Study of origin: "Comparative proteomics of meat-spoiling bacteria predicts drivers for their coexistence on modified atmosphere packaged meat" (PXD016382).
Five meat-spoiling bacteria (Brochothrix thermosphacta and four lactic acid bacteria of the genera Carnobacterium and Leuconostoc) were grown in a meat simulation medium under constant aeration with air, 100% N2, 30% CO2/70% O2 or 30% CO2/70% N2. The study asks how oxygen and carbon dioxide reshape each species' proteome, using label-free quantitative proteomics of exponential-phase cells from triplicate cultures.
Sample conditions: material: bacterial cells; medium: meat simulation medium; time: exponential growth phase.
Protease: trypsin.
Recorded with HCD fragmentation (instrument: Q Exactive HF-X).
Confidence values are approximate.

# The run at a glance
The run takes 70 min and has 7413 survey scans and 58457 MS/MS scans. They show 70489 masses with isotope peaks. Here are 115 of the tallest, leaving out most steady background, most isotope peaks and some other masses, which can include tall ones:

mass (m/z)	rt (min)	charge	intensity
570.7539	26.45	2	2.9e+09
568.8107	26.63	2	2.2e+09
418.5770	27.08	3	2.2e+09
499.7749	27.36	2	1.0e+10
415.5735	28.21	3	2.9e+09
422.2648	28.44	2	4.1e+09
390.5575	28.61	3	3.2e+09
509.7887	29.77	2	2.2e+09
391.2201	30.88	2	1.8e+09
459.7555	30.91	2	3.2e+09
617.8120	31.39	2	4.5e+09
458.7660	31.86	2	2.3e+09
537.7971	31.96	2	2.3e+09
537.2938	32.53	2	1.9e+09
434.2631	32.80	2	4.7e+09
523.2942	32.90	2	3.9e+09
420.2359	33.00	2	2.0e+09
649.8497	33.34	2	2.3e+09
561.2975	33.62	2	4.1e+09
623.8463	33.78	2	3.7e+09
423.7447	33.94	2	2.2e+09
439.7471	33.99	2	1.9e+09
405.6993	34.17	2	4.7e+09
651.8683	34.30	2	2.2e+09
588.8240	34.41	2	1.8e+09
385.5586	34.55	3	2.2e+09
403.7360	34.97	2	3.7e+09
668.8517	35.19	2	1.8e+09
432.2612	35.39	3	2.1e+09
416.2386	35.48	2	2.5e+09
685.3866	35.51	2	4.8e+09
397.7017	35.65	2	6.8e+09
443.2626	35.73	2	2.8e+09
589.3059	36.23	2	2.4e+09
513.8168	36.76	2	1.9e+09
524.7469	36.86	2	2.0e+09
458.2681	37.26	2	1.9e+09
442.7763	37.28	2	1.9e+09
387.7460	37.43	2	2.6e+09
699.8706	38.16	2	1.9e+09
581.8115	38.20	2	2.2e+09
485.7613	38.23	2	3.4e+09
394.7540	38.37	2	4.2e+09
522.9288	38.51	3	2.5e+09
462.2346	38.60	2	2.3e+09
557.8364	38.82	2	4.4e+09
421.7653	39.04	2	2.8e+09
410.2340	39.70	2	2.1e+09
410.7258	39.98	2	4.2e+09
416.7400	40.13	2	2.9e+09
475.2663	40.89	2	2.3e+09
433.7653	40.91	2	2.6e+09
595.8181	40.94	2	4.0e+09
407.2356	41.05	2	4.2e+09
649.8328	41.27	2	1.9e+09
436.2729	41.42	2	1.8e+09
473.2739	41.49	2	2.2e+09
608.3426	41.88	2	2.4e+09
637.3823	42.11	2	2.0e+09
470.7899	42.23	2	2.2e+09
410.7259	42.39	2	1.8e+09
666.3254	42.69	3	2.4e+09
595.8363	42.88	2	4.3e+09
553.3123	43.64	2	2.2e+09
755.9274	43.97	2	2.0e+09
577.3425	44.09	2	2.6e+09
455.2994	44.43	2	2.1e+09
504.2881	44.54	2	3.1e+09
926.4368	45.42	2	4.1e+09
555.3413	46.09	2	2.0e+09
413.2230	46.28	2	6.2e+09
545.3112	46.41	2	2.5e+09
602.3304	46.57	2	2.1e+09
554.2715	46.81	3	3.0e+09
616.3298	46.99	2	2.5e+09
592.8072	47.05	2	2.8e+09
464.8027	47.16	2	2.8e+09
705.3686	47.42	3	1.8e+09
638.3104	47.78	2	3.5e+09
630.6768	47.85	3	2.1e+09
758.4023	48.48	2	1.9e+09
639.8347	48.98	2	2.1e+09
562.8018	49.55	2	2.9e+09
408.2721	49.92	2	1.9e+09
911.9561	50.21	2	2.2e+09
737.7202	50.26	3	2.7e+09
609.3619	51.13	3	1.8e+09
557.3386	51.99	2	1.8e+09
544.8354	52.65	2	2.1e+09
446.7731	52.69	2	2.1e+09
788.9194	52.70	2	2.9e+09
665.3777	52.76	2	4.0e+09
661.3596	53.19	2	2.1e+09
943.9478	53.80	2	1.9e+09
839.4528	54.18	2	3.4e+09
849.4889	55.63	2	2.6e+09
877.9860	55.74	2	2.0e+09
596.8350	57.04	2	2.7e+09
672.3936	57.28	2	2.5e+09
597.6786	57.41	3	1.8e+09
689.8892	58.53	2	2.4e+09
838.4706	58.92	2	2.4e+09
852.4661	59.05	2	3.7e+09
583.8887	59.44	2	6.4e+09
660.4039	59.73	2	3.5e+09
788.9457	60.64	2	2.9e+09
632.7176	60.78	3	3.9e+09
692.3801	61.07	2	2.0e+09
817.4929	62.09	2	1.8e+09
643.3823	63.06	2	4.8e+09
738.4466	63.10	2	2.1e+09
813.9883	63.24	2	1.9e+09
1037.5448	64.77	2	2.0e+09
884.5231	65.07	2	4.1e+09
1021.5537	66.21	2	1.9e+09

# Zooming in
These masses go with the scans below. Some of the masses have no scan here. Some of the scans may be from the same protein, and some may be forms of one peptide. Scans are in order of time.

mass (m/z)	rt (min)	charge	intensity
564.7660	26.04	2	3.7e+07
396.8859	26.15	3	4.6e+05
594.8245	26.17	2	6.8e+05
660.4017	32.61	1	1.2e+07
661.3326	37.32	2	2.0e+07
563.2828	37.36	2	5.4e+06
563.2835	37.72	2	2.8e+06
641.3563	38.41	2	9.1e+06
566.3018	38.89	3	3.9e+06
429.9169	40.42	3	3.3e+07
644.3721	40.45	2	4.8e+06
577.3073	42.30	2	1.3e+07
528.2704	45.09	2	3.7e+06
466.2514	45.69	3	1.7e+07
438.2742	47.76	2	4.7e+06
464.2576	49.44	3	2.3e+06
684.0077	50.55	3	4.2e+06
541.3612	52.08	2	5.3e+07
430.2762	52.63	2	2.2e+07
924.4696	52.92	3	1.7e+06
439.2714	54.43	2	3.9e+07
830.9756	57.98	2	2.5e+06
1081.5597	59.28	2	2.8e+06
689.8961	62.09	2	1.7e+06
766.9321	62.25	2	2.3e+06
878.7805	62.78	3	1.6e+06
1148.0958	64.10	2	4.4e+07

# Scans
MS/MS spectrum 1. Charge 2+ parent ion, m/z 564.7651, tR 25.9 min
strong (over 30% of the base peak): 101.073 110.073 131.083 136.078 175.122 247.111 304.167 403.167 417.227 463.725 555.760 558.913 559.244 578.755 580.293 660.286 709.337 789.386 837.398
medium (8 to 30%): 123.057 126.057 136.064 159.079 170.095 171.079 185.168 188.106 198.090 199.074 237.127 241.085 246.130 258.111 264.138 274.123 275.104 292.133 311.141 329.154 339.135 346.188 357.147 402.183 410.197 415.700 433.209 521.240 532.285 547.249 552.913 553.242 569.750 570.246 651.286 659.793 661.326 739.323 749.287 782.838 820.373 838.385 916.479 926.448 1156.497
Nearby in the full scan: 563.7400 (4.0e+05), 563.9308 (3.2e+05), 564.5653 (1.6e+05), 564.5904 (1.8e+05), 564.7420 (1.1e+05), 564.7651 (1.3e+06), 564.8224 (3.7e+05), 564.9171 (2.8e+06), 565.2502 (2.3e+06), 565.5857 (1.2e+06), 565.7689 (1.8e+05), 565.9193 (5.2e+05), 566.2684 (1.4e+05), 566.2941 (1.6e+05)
Ranked matches:
1. QYQEYAGNR (0.99)
Source protein: PF03932 family protein CutC (cutC, A0A1D2LQ14)
Fragment assignments:
| m/z | ion |
|---|---|
| 101.073 | a1 |
| 136.078 | immonium Y |
| 175.122 | y1 |
| 264.138 | a2 |
| 274.123 | b2-H2O |
| 275.104 | b2-NH3 |
| 292.133 | b2 |
| 346.188 | y3 |
| 402.183 | b3-H2O |
| 403.167 | b3-NH3 |
| 410.197 | y7-H2O 2+ |
| 417.227 | y4 |
| 555.760 | p-H2O 2+ |
| 580.293 | y5 |
| 709.337 | y6 |
| 820.373 | y7-NH3 |
| 837.398 | y7 |

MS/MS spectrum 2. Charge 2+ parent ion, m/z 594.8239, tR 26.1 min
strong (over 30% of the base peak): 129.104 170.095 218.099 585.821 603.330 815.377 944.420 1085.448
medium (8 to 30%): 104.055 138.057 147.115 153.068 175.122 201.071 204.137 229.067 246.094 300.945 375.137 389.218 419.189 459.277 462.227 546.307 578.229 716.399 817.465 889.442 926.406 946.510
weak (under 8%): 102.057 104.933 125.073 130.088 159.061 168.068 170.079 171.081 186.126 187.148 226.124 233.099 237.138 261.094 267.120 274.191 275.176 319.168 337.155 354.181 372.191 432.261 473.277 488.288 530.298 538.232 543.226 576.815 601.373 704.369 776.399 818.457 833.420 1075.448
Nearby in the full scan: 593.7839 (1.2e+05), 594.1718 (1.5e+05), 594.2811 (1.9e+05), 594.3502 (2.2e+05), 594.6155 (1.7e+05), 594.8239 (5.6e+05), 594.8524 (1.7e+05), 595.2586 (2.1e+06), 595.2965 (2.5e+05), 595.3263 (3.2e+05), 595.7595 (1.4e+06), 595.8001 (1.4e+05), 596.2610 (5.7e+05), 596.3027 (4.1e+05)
Ranked matches:
1. ENKTDLVNAGK (0.90)
Source protein: Lipoprotein (CNY62_08220, A0A1D2KKT3)
Fragment assignments:
| m/z | ion |
|---|---|
| 102.057 | a1 |
| 129.104 | y1-H2O |
| 130.088 | y1-NH3 |
| 147.115 | y1 |
| 186.126 | y2-H2O |
| 204.137 | y2 |
| 275.176 | y3 |
| 354.181 | b3-H2O |
| 372.191 | b3 |
| 389.218 | y4 |
| 473.277 | y9 2+ |
| 488.288 | y5 |
| 530.298 | y10 2+ |
| 585.821 | p-H2O 2+ |
| 601.373 | y6 |
| 716.399 | y7 |

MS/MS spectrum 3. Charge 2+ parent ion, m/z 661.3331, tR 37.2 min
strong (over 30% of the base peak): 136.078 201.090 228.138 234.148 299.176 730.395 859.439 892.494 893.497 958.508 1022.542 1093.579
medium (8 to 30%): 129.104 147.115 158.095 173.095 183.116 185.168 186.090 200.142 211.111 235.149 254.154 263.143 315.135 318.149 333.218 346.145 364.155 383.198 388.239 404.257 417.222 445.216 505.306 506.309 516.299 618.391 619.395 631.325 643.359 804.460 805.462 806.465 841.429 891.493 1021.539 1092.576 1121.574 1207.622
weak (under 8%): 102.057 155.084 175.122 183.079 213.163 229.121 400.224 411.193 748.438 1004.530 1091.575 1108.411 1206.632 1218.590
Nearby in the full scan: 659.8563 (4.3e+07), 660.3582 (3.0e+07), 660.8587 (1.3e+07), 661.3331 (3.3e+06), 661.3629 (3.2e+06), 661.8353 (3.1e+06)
Ranked matches:
1. EAYVEVDQGGVR (0.99)
Source protein: Glyoxalase (BTBSAS_50137, A0A1D2KG62)
Fragment assignments:
| m/z | ion |
|---|---|
| 102.057 | a1 |
| 136.078 | immonium Y |
| 158.095 | y1-NH3 |
| 173.095 | a2 |
| 175.122 | y1 |
| 183.079 | b2-H2O |
| 201.090 | b2 |
| 346.145 | b3-H2O |
| 364.155 | b3 |
| 388.239 | y4 |
| 445.216 | b4-H2O |
| 516.299 | y5 |
| 631.325 | y6 |
| 730.395 | y7 |
| 841.429 | y8-H2O |
| 859.439 | y8 |
| 958.508 | y9 |
| 1121.574 | y10 |
Probably co-isolated: INAESGELTAVSK/2 at m/z 659.86, with y1 147.115, b2 228.138, y2 234.148, b3 299.176, y3 333.218, y4 404.257, y5 505.306, y6 618.391, y8 804.460, y9 891.493, y11 1091.575

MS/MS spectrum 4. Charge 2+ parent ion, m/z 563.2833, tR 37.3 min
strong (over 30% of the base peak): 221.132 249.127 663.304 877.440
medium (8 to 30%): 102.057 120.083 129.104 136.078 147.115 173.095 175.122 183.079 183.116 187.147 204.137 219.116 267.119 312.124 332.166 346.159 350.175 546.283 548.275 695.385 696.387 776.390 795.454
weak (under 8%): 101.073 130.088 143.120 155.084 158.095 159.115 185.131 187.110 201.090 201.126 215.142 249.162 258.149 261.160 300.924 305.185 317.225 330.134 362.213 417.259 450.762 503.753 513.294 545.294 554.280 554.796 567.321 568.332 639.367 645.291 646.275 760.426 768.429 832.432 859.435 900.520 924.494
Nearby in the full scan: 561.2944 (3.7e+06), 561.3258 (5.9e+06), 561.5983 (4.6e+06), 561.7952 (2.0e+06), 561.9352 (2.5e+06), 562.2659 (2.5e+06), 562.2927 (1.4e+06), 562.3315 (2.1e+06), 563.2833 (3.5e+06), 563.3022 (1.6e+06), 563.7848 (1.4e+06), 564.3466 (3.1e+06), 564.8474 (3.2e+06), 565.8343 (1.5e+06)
Ranked matches:
1. TFTIN[Deamidated]GETNK (0.99)
Source protein: Phage tail protein (CNY62_02440, A0A1D2K9D6)
Fragment assignments:
| m/z | ion |
|---|---|
| 102.057 | immonium E |
| 120.083 | immonium F |
| 129.104 | y1-H2O |
| 130.088 | y1-NH3 |
| 147.115 | y1 |
| 187.147 | internal TI-CO |
| 215.142 | internal TI |
| 221.132 | a2 |
| 249.127 | b2 |
| 261.160 | y2 |
| 332.166 | b3-H2O |
| 350.175 | b3 |
| 362.213 | y3 |
| 503.753 | y9-H2O 2+ |
| 548.275 | y5 |
| 554.280 | p-H2O 2+ |
| 645.291 | y6-H2O |
| 646.275 | y6-NH3 |
| 663.304 | y6 |
| 776.390 | y7 |
| 859.435 | y8-H2O |
| 877.440 | y8 |

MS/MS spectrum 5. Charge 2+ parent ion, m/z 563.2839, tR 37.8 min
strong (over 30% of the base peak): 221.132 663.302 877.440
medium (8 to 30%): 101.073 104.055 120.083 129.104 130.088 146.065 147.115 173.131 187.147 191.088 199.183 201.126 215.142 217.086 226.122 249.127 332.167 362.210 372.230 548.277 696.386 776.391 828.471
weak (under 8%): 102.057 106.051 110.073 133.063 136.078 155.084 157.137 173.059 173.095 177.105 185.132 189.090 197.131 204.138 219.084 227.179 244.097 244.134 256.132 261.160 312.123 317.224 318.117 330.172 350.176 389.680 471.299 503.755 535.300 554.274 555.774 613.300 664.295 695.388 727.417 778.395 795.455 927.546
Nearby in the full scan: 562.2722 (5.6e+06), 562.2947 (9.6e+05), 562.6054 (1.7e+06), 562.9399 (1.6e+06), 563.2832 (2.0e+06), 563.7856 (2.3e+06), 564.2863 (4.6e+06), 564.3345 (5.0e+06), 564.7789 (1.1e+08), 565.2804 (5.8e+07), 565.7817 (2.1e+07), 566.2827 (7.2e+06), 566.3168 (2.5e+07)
Same precursor as scan 4 and at about the same time. Shared peaks include that scan's b3, y1, y2, y3, y5, y6, y7 and y8.
Ranked matches:
1. TFTIN[Deamidated]GETNK (0.99)
Source protein: Phage tail protein (CNY62_02440, A0A1D2K9D6)
Fragment assignments:
| m/z | ion |
|---|---|
| 102.057 | immonium E |
| 120.083 | immonium F |
| 129.104 | y1-H2O |
| 130.088 | y1-NH3 |
| 147.115 | y1 |
| 173.059 | internal N[Deamidated]G |
| 187.147 | internal TI-CO |
| 197.131 | internal TI-H2O |
| 215.142 | internal TI |
| 221.132 | a2 |
| 244.134 | y2-NH3 |
| 249.127 | b2 |
| 261.160 | y2 |
| 330.172 | internal TIN[Deamidated] |
| 332.167 | b3-H2O |
| 350.176 | b3 |
| 362.210 | y3 |
| 503.755 | y9-H2O 2+ |
| 548.277 | y5 |
| 554.274 | p-H2O 2+ |
| 663.302 | y6 |
| 776.391 | y7 |
| 877.440 | y8 |

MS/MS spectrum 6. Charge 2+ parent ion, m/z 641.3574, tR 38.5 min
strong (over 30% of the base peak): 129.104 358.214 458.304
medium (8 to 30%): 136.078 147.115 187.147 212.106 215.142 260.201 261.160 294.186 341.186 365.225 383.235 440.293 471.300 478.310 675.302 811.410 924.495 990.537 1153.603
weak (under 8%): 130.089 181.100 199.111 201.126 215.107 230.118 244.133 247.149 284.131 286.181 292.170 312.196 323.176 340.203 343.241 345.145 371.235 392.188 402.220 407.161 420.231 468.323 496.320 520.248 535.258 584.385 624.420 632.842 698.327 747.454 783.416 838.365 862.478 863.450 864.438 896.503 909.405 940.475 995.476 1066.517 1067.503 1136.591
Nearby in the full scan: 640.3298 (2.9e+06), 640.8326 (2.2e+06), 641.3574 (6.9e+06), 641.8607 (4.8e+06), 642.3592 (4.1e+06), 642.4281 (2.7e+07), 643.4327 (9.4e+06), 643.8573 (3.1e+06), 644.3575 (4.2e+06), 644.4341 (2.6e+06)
Ranked matches:
1. KYQDYILPNK (0.99)
Source protein: Lipoprotein (CNY62_08220, A0A1D2KKT3)
Fragment assignments:
| m/z | ion |
|---|---|
| 129.104 | y1-H2O |
| 130.089 | y1-NH3 |
| 136.078 | immonium Y |
| 147.115 | y1 |
| 244.133 | y2-NH3 |
| 261.160 | y2 |
| 292.170 | b2 |
| 340.203 | y3-H2O |
| 341.186 | y3-NH3 |
| 358.214 | y3 |
| 392.188 | internal DYI |
| 402.220 | b3-H2O |
| 407.161 | internal YQD |
| 420.231 | b3 |
| 471.300 | y4 |
| 520.248 | internal QDYI |
| 535.258 | b4 |
| 584.385 | y5 |
| 632.842 | p-NH3 2+ |
| 698.327 | b5 |
| 747.454 | y6 |
| 783.416 | a6 |
| 811.410 | b6 |
| 862.478 | y7 |
| 896.503 | a7 |
| 924.495 | b7 |
| 990.537 | y8 |
| 1153.603 | y9 |

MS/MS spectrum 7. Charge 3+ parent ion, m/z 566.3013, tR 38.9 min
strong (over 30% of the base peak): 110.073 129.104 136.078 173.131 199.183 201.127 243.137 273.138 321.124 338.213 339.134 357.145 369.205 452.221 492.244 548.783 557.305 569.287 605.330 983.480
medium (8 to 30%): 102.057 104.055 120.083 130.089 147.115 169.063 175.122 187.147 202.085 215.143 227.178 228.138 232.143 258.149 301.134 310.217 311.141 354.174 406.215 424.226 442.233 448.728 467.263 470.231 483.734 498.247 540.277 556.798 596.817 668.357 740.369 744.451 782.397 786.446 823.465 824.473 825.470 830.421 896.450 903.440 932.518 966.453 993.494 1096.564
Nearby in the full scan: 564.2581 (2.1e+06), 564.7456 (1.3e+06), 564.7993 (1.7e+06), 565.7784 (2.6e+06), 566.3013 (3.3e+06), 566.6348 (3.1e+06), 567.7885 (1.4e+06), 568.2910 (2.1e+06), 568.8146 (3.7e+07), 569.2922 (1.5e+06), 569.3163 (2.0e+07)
Ranked matches:
1. EGSTILISNNVAEHGR (0.99)
Source protein: Lipoprotein (CNY62_08220, A0A1D2KKT3)
Fragment assignments:
| m/z | ion |
|---|---|
| 102.057 | a1 |
| 110.073 | immonium H |
| 169.063 | b2-H2O |
| 175.122 | y1 |
| 232.143 | y2 |
| 357.145 | b4-H2O |
| 369.205 | y3 |
| 448.728 | y8 2+ |
| 470.231 | b5-H2O |
| 483.734 | y9-NH3 2+ |
| 492.244 | y9 2+ |
| 498.247 | y4 |
| 540.277 | y10-NH3 2+ |
| 548.783 | y10 2+ |
| 569.287 | y5 |
| 596.817 | y11-NH3 2+ |
| 605.330 | y11 2+ |
| 668.357 | y6 |
| 782.397 | y7 |
| 896.450 | y8 |
| 966.453 | y9-NH3 |
| 983.480 | y9 |
| 1096.564 | y10 |

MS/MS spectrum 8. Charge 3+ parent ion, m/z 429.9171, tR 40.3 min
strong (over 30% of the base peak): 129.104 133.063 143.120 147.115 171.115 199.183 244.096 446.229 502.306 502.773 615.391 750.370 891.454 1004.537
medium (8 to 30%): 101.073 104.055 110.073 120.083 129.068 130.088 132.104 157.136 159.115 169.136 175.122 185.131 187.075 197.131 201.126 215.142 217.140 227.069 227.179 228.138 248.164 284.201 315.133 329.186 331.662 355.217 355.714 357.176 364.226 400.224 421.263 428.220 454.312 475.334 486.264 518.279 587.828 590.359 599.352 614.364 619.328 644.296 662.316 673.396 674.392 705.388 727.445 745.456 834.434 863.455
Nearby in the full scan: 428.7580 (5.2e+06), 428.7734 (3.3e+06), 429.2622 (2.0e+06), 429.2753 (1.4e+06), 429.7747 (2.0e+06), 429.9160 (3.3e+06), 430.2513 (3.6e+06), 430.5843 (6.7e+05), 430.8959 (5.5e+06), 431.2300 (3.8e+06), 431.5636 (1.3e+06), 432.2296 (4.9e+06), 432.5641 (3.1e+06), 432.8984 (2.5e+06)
Ranked matches:
1. IGILGEDDKVTK (0.99)
Source protein: Phage tail protein (CNY62_02440, A0A1D2K9D6)
Fragment assignments:
| m/z | ion |
|---|---|
| 129.104 | y1-H2O |
| 130.088 | y1-NH3 |
| 143.120 | a2 |
| 147.115 | y1 |
| 171.115 | b2 |
| 248.164 | y2 |
| 284.201 | b3 |
| 446.229 | y8 2+ |
| 454.312 | b5 |
| 475.334 | y4 |
| 502.773 | y9 2+ |
| 587.828 | y11 2+ |
| 590.359 | y5 |
| 705.388 | y6 |
| 834.434 | y7 |
| 891.454 | y8 |
| 1004.537 | y9 |
Probably co-isolated: AGADIIMTYHAK/3 at m/z 430.89, with b2 129.068, b4 315.133, y3 355.217, b5 428.220, y4 518.279, y5 619.328, y6 750.370, y7 863.455

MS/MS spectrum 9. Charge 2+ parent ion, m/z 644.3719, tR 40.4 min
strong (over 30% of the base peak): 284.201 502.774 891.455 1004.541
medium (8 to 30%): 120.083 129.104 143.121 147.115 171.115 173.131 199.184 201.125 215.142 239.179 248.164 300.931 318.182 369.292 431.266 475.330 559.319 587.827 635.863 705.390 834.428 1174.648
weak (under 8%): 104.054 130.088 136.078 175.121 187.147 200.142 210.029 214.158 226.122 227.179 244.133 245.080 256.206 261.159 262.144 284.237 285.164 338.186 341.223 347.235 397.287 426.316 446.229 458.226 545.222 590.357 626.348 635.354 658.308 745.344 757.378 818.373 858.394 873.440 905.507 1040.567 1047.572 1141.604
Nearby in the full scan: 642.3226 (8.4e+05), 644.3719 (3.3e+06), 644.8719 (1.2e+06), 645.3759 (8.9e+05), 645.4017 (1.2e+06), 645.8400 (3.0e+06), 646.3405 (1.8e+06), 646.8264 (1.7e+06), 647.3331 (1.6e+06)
Same neutral mass as scan 8, at another charge and at about the same time. The peaks in common include scan 8's y5, y6, y7, y8, y8 2+, y9, y9 2+ and y11 2+.
Ranked matches:
1. IGILGEDDKVTK (0.99)
Source protein: Phage tail protein (CNY62_02440, A0A1D2K9D6)
Fragment assignments:
| m/z | ion |
|---|---|
| 129.104 | y1-H2O |
| 130.088 | y1-NH3 |
| 143.121 | a2 |
| 147.115 | y1 |
| 171.115 | b2 |
| 173.131 | internal VT-CO |
| 199.184 | internal IL-CO |
| 201.125 | internal VT |
| 227.179 | internal IL |
| 244.133 | internal DK |
| 245.080 | internal ED |
| 248.164 | y2 |
| 256.206 | a3 |
| 284.201 | b3 |
| 341.223 | internal GILG |
| 347.235 | y3 |
| 369.292 | a4 |
| 397.287 | b4 |
| 446.229 | y8 2+ |
| 475.330 | y4 |
| 502.774 | y9 2+ |
| 559.319 | y10 2+ |
| 587.827 | y11 2+ |
| 590.357 | y5 |
| 635.863 | p-NH3 2+ |
| 705.390 | y6 |
| 834.428 | y7 |
| 873.440 | y8-H2O |
| 891.455 | y8 |
| 1004.541 | y9 |
| 1174.648 | y11 |

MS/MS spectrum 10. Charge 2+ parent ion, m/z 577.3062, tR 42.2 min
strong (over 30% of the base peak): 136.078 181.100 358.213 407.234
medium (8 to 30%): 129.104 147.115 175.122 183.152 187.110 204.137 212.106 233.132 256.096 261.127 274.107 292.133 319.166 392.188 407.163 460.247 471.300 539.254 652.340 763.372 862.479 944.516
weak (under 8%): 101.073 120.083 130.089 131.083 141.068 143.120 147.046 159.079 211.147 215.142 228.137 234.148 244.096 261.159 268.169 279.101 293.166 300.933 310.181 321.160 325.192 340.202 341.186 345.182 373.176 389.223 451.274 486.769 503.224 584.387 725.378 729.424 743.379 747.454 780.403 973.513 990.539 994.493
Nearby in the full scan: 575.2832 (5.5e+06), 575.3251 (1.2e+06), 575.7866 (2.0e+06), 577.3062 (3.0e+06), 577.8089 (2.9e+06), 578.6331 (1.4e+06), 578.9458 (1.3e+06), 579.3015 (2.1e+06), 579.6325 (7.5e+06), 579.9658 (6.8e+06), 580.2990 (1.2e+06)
Relative to scan 6, the neutral mass is about 128.10 Da lighter. The peaks in common include scan 6's y1, y2, y3, y4, y5, y6, y7 and y8. Moved by the same mass: that scan's b3 to 292.133 (b2 here), b4 to 407.163 (b3 here).
Ranked matches:
1. YQDYILPNK (0.99)
Source protein: Lipoprotein (CNY62_08220, A0A1D2KKT3)
Fragment assignments:
| m/z | ion |
|---|---|
| 101.073 | immonium Q |
| 129.104 | y1-H2O |
| 130.089 | y1-NH3 |
| 136.078 | immonium Y |
| 147.115 | y1 |
| 261.159 | y2 |
| 292.133 | b2 |
| 325.192 | internal LPN |
| 340.202 | y3-H2O |
| 341.186 | y3-NH3 |
| 358.213 | y3 |
| 392.188 | internal DYI |
| 407.163 | b3 |
| 471.300 | y4 |
| 486.769 | y8-H2O 2+ |
| 584.387 | y5 |
| 747.454 | y6 |
| 862.479 | y7 |
| 973.513 | y8-NH3 |
| 990.539 | y8 |

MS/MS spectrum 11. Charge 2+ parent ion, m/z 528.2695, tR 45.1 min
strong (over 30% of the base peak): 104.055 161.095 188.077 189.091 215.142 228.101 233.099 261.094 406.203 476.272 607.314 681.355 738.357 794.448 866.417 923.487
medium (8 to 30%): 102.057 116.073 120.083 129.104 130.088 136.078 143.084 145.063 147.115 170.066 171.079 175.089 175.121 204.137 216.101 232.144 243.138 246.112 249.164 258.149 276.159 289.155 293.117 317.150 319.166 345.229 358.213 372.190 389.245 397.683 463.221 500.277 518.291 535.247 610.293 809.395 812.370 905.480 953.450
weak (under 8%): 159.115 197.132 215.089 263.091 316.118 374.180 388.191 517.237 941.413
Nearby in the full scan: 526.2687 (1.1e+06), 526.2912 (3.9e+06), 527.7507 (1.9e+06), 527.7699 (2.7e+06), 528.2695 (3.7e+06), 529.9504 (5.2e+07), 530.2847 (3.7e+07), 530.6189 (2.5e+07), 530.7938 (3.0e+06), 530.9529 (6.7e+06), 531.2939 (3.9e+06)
Ranked matches:
1. MELYEIEK at M+1 (0.99)
Source protein: Probable nicotinate-nucleotide adenylyltransferase (nadD, A0A1D2LBH4)
Fragment assignments:
| m/z | ion |
|---|---|
| 102.057 | immonium E |
| 104.055 | immonium M |
| 129.104 | y1-H2O |
| 130.088 | y1-NH3 |
| 136.078 | immonium Y |
| 147.115 | y1 |
| 233.099 | a2 |
| 258.149 | y2-H2O |
| 261.094 | b2 |
| 276.159 | y2 |
| 374.180 | b3 |
| 388.191 | internal ELY-H2O |
| 389.245 | y3 |
| 406.203 | internal ELY |
| 500.277 | y4-H2O |
| 518.291 | y4 |
| 535.247 | internal ELYE |
| 681.355 | y5 |
| 794.448 | y6 |
| 905.480 | y7-H2O |
| 923.487 | y7 |

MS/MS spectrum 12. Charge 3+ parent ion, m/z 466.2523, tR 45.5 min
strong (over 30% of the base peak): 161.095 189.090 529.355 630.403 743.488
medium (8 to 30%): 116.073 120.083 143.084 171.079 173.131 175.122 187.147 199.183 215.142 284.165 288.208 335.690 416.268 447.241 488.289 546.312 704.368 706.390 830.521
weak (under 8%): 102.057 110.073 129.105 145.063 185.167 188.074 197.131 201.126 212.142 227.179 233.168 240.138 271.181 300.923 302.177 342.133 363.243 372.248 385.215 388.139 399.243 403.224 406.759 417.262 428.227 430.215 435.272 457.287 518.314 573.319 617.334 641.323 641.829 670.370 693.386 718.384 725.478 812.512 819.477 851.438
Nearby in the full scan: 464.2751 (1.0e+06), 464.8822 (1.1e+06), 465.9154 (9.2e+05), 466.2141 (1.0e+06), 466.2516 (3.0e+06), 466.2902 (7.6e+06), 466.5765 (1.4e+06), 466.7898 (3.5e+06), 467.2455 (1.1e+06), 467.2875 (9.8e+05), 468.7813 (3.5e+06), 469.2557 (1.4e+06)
Ranked matches:
1. KGNFVFSEAELR (0.99)
Source protein: PF03932 family protein CutC (cutC, A0A1D2LQ14)
Fragment assignments:
| m/z | ion |
|---|---|
| 102.057 | immonium E |
| 120.083 | immonium F |
| 175.122 | y1 |
| 271.181 | y2-NH3 |
| 288.208 | y2 |
| 399.243 | y3-H2O |
| 430.215 | b4-NH3 |
| 447.241 | b4 |
| 488.289 | y4 |
| 518.314 | a5 |
| 546.312 | b5 |
| 617.334 | y5 |
| 693.386 | b6 |
| 704.368 | y6 |
| 851.438 | y7 |
Probably co-isolated: TSLTIQLR/2 at m/z 466.29, with b2 189.090, b3 302.177, b4 403.224, y3 416.268, y4 529.355, y5 630.403, y6 743.488, y7 830.521

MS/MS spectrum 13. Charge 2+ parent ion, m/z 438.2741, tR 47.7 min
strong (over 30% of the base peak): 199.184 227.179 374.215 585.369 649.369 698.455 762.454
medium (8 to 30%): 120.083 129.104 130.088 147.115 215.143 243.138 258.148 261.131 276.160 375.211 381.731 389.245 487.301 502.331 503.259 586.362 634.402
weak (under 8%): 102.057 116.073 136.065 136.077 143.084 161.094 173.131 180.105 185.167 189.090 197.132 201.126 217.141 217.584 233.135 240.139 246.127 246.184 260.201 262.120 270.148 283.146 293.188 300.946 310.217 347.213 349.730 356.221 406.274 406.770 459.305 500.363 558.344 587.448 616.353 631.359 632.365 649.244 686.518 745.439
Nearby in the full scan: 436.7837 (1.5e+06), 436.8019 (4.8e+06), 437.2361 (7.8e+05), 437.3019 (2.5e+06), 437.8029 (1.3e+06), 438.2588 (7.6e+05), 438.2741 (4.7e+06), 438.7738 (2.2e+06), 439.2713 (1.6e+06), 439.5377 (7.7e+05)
Ranked matches:
1. ILM[Oxidation]LLEK (0.99)
Source protein: Lipoprotein (CNY62_08220, A0A1D2KKT3)
Fragment assignments:
| m/z | ion |
|---|---|
| 102.057 | immonium E |
| 129.104 | y1-H2O |
| 130.088 | y1-NH3 |
| 147.115 | y1 |
| 199.184 | a2 |
| 215.143 | internal LE-CO |
| 227.179 | b2 |
| 233.135 | internal LM[Oxidation]-CO |
| 243.138 | internal LE |
| 258.148 | y2-H2O |
| 261.131 | internal LM[Oxidation] |
| 276.160 | y2 |
| 310.217 | b3-CH4SO |
| 349.730 | y6-CH4SO 2+ |
| 356.221 | internal LLE |
| 374.215 | b3 |
| 381.731 | y6 2+ |
| 389.245 | y3 |
| 406.274 | p-CH4SO 2+ |
| 459.305 | a4 |
| 487.301 | b4 |
| 502.331 | y4 |
| 503.259 | internal M[Oxidation]LLE |
| 585.369 | y5-CH4SO |
| 631.359 | y5-H2O |
| 649.369 | y5 |
| 698.455 | y6-CH4SO |
| 762.454 | y6 |

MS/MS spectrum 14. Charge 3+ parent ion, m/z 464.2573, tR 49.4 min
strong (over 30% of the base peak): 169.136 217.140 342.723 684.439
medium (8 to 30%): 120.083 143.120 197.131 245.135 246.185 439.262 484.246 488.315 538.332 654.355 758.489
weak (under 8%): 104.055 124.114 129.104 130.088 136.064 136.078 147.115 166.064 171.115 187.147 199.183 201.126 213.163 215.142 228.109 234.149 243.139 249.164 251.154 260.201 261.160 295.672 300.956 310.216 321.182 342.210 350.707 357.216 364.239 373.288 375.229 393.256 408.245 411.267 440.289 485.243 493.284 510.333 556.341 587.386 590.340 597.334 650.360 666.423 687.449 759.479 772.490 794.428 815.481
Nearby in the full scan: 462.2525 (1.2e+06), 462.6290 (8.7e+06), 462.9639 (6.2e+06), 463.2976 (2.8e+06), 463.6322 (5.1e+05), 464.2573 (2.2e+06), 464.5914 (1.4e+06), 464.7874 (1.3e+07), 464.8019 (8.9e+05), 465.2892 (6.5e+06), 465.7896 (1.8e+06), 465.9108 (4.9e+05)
Ranked matches:
1. IHIEPFGIYSSK (0.90)
Source protein: Lipoprotein (CNY62_08220, A0A1D2KKT3)
Fragment assignments:
| m/z | ion |
|---|---|
| 120.083 | immonium F |
| 129.104 | y1-H2O |
| 130.088 | y1-NH3 |
| 136.078 | immonium Y |
| 147.115 | y1 |
| 234.149 | y2 |
| 251.154 | b2 |
| 295.672 | b5 2+ |
| 321.182 | y3 |
| 364.239 | b3 |
| 484.246 | y4 |
| 493.284 | b4 |
| 590.340 | b5 |
| 597.334 | y5 |
| 654.355 | y6 |
| 794.428 | b7 |

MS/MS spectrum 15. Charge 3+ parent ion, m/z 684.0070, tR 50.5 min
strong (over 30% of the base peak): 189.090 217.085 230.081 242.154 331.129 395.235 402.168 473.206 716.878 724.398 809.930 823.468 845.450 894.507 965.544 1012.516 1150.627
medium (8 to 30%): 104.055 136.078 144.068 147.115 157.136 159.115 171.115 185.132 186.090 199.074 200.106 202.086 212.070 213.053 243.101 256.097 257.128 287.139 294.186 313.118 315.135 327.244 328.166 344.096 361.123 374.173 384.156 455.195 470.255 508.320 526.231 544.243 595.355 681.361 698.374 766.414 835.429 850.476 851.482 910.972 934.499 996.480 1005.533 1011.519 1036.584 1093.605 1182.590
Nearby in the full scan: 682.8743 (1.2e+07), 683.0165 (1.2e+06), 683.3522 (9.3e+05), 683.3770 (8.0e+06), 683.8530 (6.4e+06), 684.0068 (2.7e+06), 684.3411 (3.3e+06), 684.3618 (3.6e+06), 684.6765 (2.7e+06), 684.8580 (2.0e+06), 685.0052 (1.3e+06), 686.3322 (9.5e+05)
Ranked matches:
1. DNMASVAENLAVHEVHGTR (0.99)
Source protein: PF03932 family protein CutC (cutC, A0A1D2LQ14)
Fragment assignments:
| m/z | ion |
|---|---|
| 104.055 | immonium M |
| 202.086 | a2 |
| 212.070 | b2-H2O |
| 213.053 | b2-NH3 |
| 230.081 | b2 |
| 315.135 | internal AEN |
| 344.096 | b3-NH3 |
| 361.123 | b3 |
| 470.255 | y4 |
| 681.361 | y12 2+ |
| 698.374 | y6 |
| 716.878 | y13 2+ |
| 766.414 | y14 2+ |
| 809.930 | y15 2+ |
| 835.429 | y7 |
| 845.450 | y16 2+ |
| 910.972 | y17 2+ |
| 934.499 | y8 |
| 1005.533 | y9 |
Probably co-isolated: DTGGAAAVESLTFK/2 at m/z 683.86, with y1 147.115, b2 217.085, y2 294.186, b4 331.129, y3 395.235, b5 402.168, b6 473.206, y4 508.320, b7 544.243, y5 595.355, y6 724.398, y7 823.468, y8 894.507, y9 965.544, y10 1036.584, y11 1093.605, y12 1150.627

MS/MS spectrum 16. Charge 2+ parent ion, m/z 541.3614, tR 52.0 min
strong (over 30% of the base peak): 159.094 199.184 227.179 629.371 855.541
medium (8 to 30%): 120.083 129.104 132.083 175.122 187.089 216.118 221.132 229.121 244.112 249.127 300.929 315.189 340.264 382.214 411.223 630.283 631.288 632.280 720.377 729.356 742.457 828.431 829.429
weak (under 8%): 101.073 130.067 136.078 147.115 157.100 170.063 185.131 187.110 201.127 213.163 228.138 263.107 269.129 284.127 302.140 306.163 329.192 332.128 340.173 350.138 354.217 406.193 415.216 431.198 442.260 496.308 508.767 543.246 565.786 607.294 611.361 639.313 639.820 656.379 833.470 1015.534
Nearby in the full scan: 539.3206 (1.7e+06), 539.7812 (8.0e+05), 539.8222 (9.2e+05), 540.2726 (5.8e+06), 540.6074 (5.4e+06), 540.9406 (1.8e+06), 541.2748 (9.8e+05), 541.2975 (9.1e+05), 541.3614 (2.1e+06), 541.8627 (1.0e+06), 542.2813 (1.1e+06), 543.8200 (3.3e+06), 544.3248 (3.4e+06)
Ranked matches:
1. LIILPGGGITK (0.90)
Source protein: PF03932 family protein CutC (cutC, A0A1D2LQ14)
Fragment assignments:
| m/z | ion |
|---|---|
| 129.104 | y1-H2O |
| 147.115 | y1 |
| 199.184 | a2 |
| 227.179 | b2 |
| 228.138 | internal GGI |
| 269.129 | internal PGGG |
| 315.189 | y7 2+ |
| 340.264 | b3 |
| 382.214 | internal PGGGI |
| 611.361 | y7-H2O |
| 629.371 | y7 |
| 742.457 | y8 |
| 855.541 | y9 |
Probably co-isolated: VGWFDSVVVSHAC[Carbamidomethyl]R/3 at m/z 540.27, with b2 157.100, y1 175.122, y3 406.193, y5 630.283, y6 729.356, y7 828.431

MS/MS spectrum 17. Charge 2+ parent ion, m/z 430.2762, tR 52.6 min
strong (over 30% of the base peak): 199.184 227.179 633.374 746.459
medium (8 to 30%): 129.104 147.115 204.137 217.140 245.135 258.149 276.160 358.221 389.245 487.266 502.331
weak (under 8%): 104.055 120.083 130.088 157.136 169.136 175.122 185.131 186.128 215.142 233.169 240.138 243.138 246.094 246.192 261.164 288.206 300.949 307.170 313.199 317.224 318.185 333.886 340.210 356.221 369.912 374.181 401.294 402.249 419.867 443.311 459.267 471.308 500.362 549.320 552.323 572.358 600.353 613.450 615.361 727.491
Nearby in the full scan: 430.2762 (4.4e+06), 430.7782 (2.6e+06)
Relative to scan 13, this peptide measures about 16.00 Da lighter. Shared peaks include that scan's b2, y1, y2, y3 and y4. Shifted by that mass: scan 13's b3 to 358.221, b4 to 471.308, y5 to 633.374, y6 to 746.459.
Ranked matches:
1. ILMLLEK (0.99)
Source protein: Lipoprotein (CNY62_08220, A0A1D2KKT3)
Fragment assignments:
| m/z | ion |
|---|---|
| 104.055 | immonium M |
| 129.104 | y1-H2O |
| 130.088 | y1-NH3 |
| 147.115 | y1 |
| 199.184 | a2 |
| 215.142 | internal LE-CO |
| 217.140 | internal LM-CO |
| 227.179 | b2 |
| 243.138 | internal LE |
| 245.135 | internal LM |
| 258.149 | y2-H2O |
| 276.160 | y2 |
| 340.210 | b3-H2O |
| 356.221 | internal LLE |
| 358.221 | b3 |
| 389.245 | y3 |
| 443.311 | a4 |
| 471.308 | b4 |
| 487.266 | internal MLLE |
| 502.331 | y4 |
| 615.361 | y5-H2O |
| 633.374 | y5 |
| 746.459 | y6 |
Probably co-isolated: MNLVILR/2 at m/z 429.77, with y1 175.122, b2 246.094, y2 288.206, y3 401.294, y4 500.362, y5 613.450, y6 727.491

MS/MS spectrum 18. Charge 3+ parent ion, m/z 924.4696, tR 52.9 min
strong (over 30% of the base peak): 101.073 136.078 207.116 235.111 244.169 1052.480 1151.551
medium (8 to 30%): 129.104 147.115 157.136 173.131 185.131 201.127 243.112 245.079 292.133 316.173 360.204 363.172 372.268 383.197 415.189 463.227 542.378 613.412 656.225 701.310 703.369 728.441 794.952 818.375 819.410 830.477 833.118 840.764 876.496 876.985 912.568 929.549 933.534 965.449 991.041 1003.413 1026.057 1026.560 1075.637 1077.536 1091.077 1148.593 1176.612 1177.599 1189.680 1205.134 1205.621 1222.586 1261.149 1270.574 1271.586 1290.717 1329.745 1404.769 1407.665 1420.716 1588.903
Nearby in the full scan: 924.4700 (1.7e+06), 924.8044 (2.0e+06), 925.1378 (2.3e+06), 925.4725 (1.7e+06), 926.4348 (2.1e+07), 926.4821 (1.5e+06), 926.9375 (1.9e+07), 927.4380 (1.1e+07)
Ranked matches:
1. AYQNDEADLYAINTNYALDAGLKPK (0.99)
Source protein: Lipoprotein (CNY62_08220, A0A1D2KKT3)
Fragment assignments:
| m/z | ion |
|---|---|
| 101.073 | immonium Q |
| 129.104 | y1-H2O |
| 136.078 | immonium Y |
| 147.115 | y1 |
| 207.116 | a2 |
| 235.111 | b2 |
| 244.169 | y2 |
| 363.172 | b3 |
| 372.268 | y3 |
| 463.227 | internal ADLY |
| 542.378 | y5 |
| 613.412 | y6 |
| 728.441 | y7 |
| 794.952 | y15 2+ |
| 912.568 | y9 |
| 1003.413 | b9-NH3 |
| 1026.057 | y19 2+ |
| 1026.560 | y19 2+ iso1 |
| 1075.637 | y10 |
| 1189.680 | y11 |
| 1290.717 | y12 |
| 1404.769 | y13 |
| 1588.903 | y15 |

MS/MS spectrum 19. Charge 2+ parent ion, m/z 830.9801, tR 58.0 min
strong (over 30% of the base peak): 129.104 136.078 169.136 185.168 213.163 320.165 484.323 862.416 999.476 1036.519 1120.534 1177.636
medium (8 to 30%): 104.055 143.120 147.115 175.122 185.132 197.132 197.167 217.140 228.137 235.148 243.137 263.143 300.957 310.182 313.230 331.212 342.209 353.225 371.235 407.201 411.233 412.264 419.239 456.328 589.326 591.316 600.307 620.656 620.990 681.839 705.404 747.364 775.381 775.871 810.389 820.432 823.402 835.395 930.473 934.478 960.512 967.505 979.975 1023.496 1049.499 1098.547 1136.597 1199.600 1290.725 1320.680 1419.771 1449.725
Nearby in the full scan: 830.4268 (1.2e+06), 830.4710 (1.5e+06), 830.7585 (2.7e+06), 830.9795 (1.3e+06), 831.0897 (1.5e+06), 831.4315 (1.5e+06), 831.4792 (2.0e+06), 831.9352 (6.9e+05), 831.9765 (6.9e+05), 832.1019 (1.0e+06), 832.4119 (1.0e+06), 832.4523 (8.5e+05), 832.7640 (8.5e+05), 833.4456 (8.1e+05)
Ranked matches:
1. KLELPLFDVSSSGIR (0.90)
Source protein: Probable nicotinate-nucleotide adenylyltransferase (nadD, A0A1D2LBH4)
Fragment assignments:
| m/z | ion |
|---|---|
| 175.122 | y1 |
| 353.225 | b3-H2O |
| 371.235 | b3 |
| 412.264 | b7-H2O 2+ |
| 456.328 | a4 |
| 484.323 | b4 |
| 589.326 | y11 2+ |
| 705.404 | y7 |
| 820.432 | y8 |
| 967.505 | y9 |
| 1177.636 | y11 |
| 1290.725 | y12 |
| 1419.771 | y13 |

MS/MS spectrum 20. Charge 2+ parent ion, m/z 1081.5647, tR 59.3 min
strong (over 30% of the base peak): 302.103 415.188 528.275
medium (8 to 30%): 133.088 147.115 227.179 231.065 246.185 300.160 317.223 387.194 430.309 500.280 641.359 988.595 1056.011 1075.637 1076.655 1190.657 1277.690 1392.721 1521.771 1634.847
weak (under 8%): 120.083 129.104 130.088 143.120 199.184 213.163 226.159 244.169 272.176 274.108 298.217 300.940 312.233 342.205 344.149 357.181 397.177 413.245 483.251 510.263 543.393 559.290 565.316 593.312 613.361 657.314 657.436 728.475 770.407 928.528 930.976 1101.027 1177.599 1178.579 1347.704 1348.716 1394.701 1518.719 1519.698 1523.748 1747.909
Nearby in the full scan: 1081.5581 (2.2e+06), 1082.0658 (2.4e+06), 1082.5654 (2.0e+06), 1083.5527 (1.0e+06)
Ranked matches:
1. DDALILEDSDSPYANIIAVK (0.99)
Source protein: Lipoprotein (CNY62_08220, A0A1D2KKT3)
Fragment assignments:
| m/z | ion |
|---|---|
| 129.104 | y1-H2O |
| 130.088 | y1-NH3 |
| 147.115 | y1 |
| 199.184 | internal LI-CO |
| 227.179 | internal LI |
| 231.065 | b2 |
| 246.185 | y2 |
| 274.108 | a3 |
| 298.217 | internal ALI |
| 300.160 | internal DAL |
| 302.103 | b3 |
| 317.223 | y3 |
| 387.194 | a4 |
| 397.177 | b4-H2O |
| 413.245 | internal DALI |
| 415.188 | b4 |
| 430.309 | y4 |
| 500.280 | a5 |
| 510.263 | b5-H2O |
| 528.275 | b5 |
| 543.393 | y5 |
| 613.361 | a6 |
| 641.359 | b6 |
| 657.436 | y6 |
| 728.475 | y7 |
| 770.407 | b7 |
| 988.595 | y9 |
| 1075.637 | y10 |
| 1190.657 | y11 |
| 1277.690 | y12 |
| 1392.721 | y13 |
| 1521.771 | y14 |
| 1634.847 | y15 |

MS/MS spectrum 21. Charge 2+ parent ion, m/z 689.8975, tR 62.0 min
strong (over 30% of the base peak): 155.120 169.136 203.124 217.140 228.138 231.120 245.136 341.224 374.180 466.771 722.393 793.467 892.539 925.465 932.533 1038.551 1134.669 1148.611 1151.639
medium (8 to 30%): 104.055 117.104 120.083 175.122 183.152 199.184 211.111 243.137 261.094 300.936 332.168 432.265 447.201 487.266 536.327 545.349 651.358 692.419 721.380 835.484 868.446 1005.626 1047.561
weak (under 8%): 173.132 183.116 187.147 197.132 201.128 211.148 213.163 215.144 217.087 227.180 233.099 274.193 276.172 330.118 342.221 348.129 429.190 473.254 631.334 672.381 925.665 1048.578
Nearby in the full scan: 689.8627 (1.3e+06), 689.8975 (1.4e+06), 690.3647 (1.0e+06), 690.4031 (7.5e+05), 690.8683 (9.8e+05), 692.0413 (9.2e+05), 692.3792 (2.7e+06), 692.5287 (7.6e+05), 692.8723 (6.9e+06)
Ranked matches:
1. LMELVTFIGVTR (0.90)
Source protein: Probable nicotinate-nucleotide adenylyltransferase (nadD, A0A1D2LBH4)
Fragment assignments:
| m/z | ion |
|---|---|
| 104.055 | immonium M |
| 120.083 | immonium F |
| 175.122 | y1 |
| 217.140 | a2 |
| 245.136 | b2 |
| 276.172 | y2 |
| 374.180 | b3 |
| 432.265 | y4 |
| 487.266 | b4 |
| 545.349 | y5 |
| 692.419 | y6 |
| 793.467 | y7 |
| 892.539 | y8 |
| 1005.626 | y9 |
| 1134.669 | y10 |
Probably co-isolated: VMTDPIADFLTR/2 at m/z 689.86, with b2 231.120, b3 332.168, b4 447.201, y4 536.327, y5 651.358, y6 722.393, y7 835.484, y8 932.533, y9 1047.561, y10 1148.611

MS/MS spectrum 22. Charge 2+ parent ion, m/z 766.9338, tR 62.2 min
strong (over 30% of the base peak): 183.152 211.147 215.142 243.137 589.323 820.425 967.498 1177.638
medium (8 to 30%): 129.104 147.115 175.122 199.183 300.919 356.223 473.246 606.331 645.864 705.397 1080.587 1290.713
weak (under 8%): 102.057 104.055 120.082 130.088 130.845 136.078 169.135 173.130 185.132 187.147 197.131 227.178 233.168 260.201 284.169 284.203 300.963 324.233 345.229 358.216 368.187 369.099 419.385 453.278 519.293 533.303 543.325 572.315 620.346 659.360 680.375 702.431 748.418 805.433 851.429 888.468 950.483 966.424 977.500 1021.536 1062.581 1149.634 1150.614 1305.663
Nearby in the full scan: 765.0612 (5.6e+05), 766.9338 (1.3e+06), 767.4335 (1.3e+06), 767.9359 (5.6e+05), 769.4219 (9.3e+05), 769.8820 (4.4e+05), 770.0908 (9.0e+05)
Against scan 19, this peptide measures about 128.09 Da lighter. The peaks in common include that scan's y1, y7, y8, y9, y11, y11 2+ and y12. Shifted by that mass: scan 19's b3 to 243.137 (b2 here), b4 to 356.223 (b3 here).
Ranked matches:
1. LELPLFDVSSSGIR (0.99)
Source protein: Probable nicotinate-nucleotide adenylyltransferase (nadD, A0A1D2LBH4)
Fragment assignments:
| m/z | ion |
|---|---|
| 102.057 | immonium E |
| 120.082 | immonium F |
| 175.122 | y1 |
| 183.152 | internal LP-CO |
| 211.147 | internal LP |
| 215.142 | a2 |
| 243.137 | b2 |
| 324.233 | internal LPL |
| 345.229 | y3 |
| 356.223 | b3 |
| 358.216 | internal PLF |
| 453.278 | b4 |
| 473.246 | internal PLFD |
| 519.293 | y5 |
| 572.315 | internal PLFDV |
| 589.323 | y11 2+ |
| 606.331 | y6 |
| 645.864 | y12 2+ |
| 705.397 | y7 |
| 820.425 | y8 |
| 950.483 | y9-NH3 |
| 967.498 | y9 |
| 1062.581 | y10-H2O |
| 1080.587 | y10 |
| 1177.638 | y11 |
| 1290.713 | y12 |

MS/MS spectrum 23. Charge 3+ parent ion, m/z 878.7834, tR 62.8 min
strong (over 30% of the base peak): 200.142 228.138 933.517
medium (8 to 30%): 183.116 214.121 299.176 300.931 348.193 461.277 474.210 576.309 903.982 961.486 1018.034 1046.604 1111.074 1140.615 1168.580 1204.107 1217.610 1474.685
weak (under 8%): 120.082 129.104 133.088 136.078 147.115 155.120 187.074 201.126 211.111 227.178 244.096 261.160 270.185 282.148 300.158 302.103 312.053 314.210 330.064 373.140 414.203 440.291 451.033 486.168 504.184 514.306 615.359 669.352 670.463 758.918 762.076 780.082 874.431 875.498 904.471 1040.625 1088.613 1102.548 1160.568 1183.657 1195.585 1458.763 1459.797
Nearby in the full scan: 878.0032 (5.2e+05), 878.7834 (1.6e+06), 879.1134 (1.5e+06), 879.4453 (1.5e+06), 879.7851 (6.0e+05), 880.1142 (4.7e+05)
Ranked matches:
1. NLADGEIDANYFQHIPFLDLSNK (0.99)
Source protein: Lipoprotein (CNY62_08220, A0A1D2KKT3)
Fragment assignments:
| m/z | ion |
|---|---|
| 120.082 | immonium F |
| 129.104 | y1-H2O |
| 136.078 | immonium Y |
| 147.115 | y1 |
| 183.116 | internal LS-H2O |
| 187.074 | internal AD |
| 200.142 | a2 |
| 201.126 | internal LS |
| 211.111 | b2-NH3 |
| 228.138 | b2 |
| 244.096 | internal ADG |
| 261.160 | y2 |
| 282.148 | b3-NH3 |
| 299.176 | b3 |
| 300.158 | internal LAD |
| 302.103 | internal DGE |
| 348.193 | y3 |
| 373.140 | internal ADGE |
| 414.203 | b4 |
| 461.277 | y4 |
| 576.309 | y5 |
| 903.982 | y15 2+ |
| 933.517 | y8 |
| 961.486 | y16 2+ |
| 1018.034 | y17 2+ |
| 1046.604 | y9 |
| 1102.548 | y19-NH3 2+ |
| 1111.074 | y19 2+ |
| 1168.580 | y20 2+ |
| 1183.657 | y10 |
| 1195.585 | y21-NH3 2+ |
| 1204.107 | y21 2+ |

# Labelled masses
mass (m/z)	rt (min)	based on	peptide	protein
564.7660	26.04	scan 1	QYQEYAGNR	cutC
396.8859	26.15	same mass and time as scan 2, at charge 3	ENKTDLVNAGK	Lipoprotein (A0A1D2KKT3)
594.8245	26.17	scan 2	ENKTDLVNAGK	Lipoprotein (A0A1D2KKT3)
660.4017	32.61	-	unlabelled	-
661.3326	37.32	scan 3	EAYVEVDQGGVR	Glyoxalase (A0A1D2KG62)
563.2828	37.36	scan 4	TFTIN[Deamidated]GETNK	Phage tail protein (A0A1D2K9D6)
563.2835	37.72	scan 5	TFTIN[Deamidated]GETNK	Phage tail protein (A0A1D2K9D6)
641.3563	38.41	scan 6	KYQDYILPNK	Lipoprotein (A0A1D2KKT3)
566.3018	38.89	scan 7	EGSTILISNNVAEHGR	Lipoprotein (A0A1D2KKT3)
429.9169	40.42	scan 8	IGILGEDDKVTK	Phage tail protein (A0A1D2K9D6)
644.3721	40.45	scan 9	IGILGEDDKVTK	Phage tail protein (A0A1D2K9D6)
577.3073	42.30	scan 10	YQDYILPNK	Lipoprotein (A0A1D2KKT3)
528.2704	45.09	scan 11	MELYEIEK at M+1	nadD
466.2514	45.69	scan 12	KGNFVFSEAELR	cutC
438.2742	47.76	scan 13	ILM[Oxidation]LLEK	Lipoprotein (A0A1D2KKT3)
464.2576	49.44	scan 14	IHIEPFGIYSSK	Lipoprotein (A0A1D2KKT3)
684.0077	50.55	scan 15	DNMASVAENLAVHEVHGTR	cutC
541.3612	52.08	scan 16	LIILPGGGITK	cutC
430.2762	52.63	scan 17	ILMLLEK	Lipoprotein (A0A1D2KKT3)
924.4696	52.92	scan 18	AYQNDEADLYAINTNYALDAGLKPK	Lipoprotein (A0A1D2KKT3)
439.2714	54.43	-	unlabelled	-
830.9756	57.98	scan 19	KLELPLFDVSSSGIR	nadD
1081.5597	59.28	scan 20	DDALILEDSDSPYANIIAVK	Lipoprotein (A0A1D2KKT3)
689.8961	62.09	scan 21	LMELVTFIGVTR	nadD
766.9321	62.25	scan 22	LELPLFDVSSSGIR	nadD
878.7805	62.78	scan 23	NLADGEIDANYFQHIPFLDLSNK	Lipoprotein (A0A1D2KKT3)
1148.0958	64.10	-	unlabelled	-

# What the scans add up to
- Scans 1, 12, 15 and 16: 4 peptides of PF03932 family protein CutC (cutC, A0A1D2LQ14). These scans cover residues 64-75 and 167-205 of its 207 residues.
- Scans 2, 6, 7, 10, 13, 14, 17, 18, 20 and 23: 9 peptides of Lipoprotein (CNY62_08220, A0A1D2KKT3). These scans cover residues 66-121, 130-152 and 193-237 of its 274 residues.
- Scans 4, 5, 8 and 9: 2 peptides of Phage tail protein (CNY62_02440, A0A1D2K9D6). These scans cover residues 11-32 of its 193 residues.
- Scans 11, 19, 21 and 22: 4 peptides of Probable nicotinate-nucleotide adenylyltransferase (nadD, A0A1D2LBH4). These scans cover residues 73-80, 123-134 and 147-161 of its 190 residues.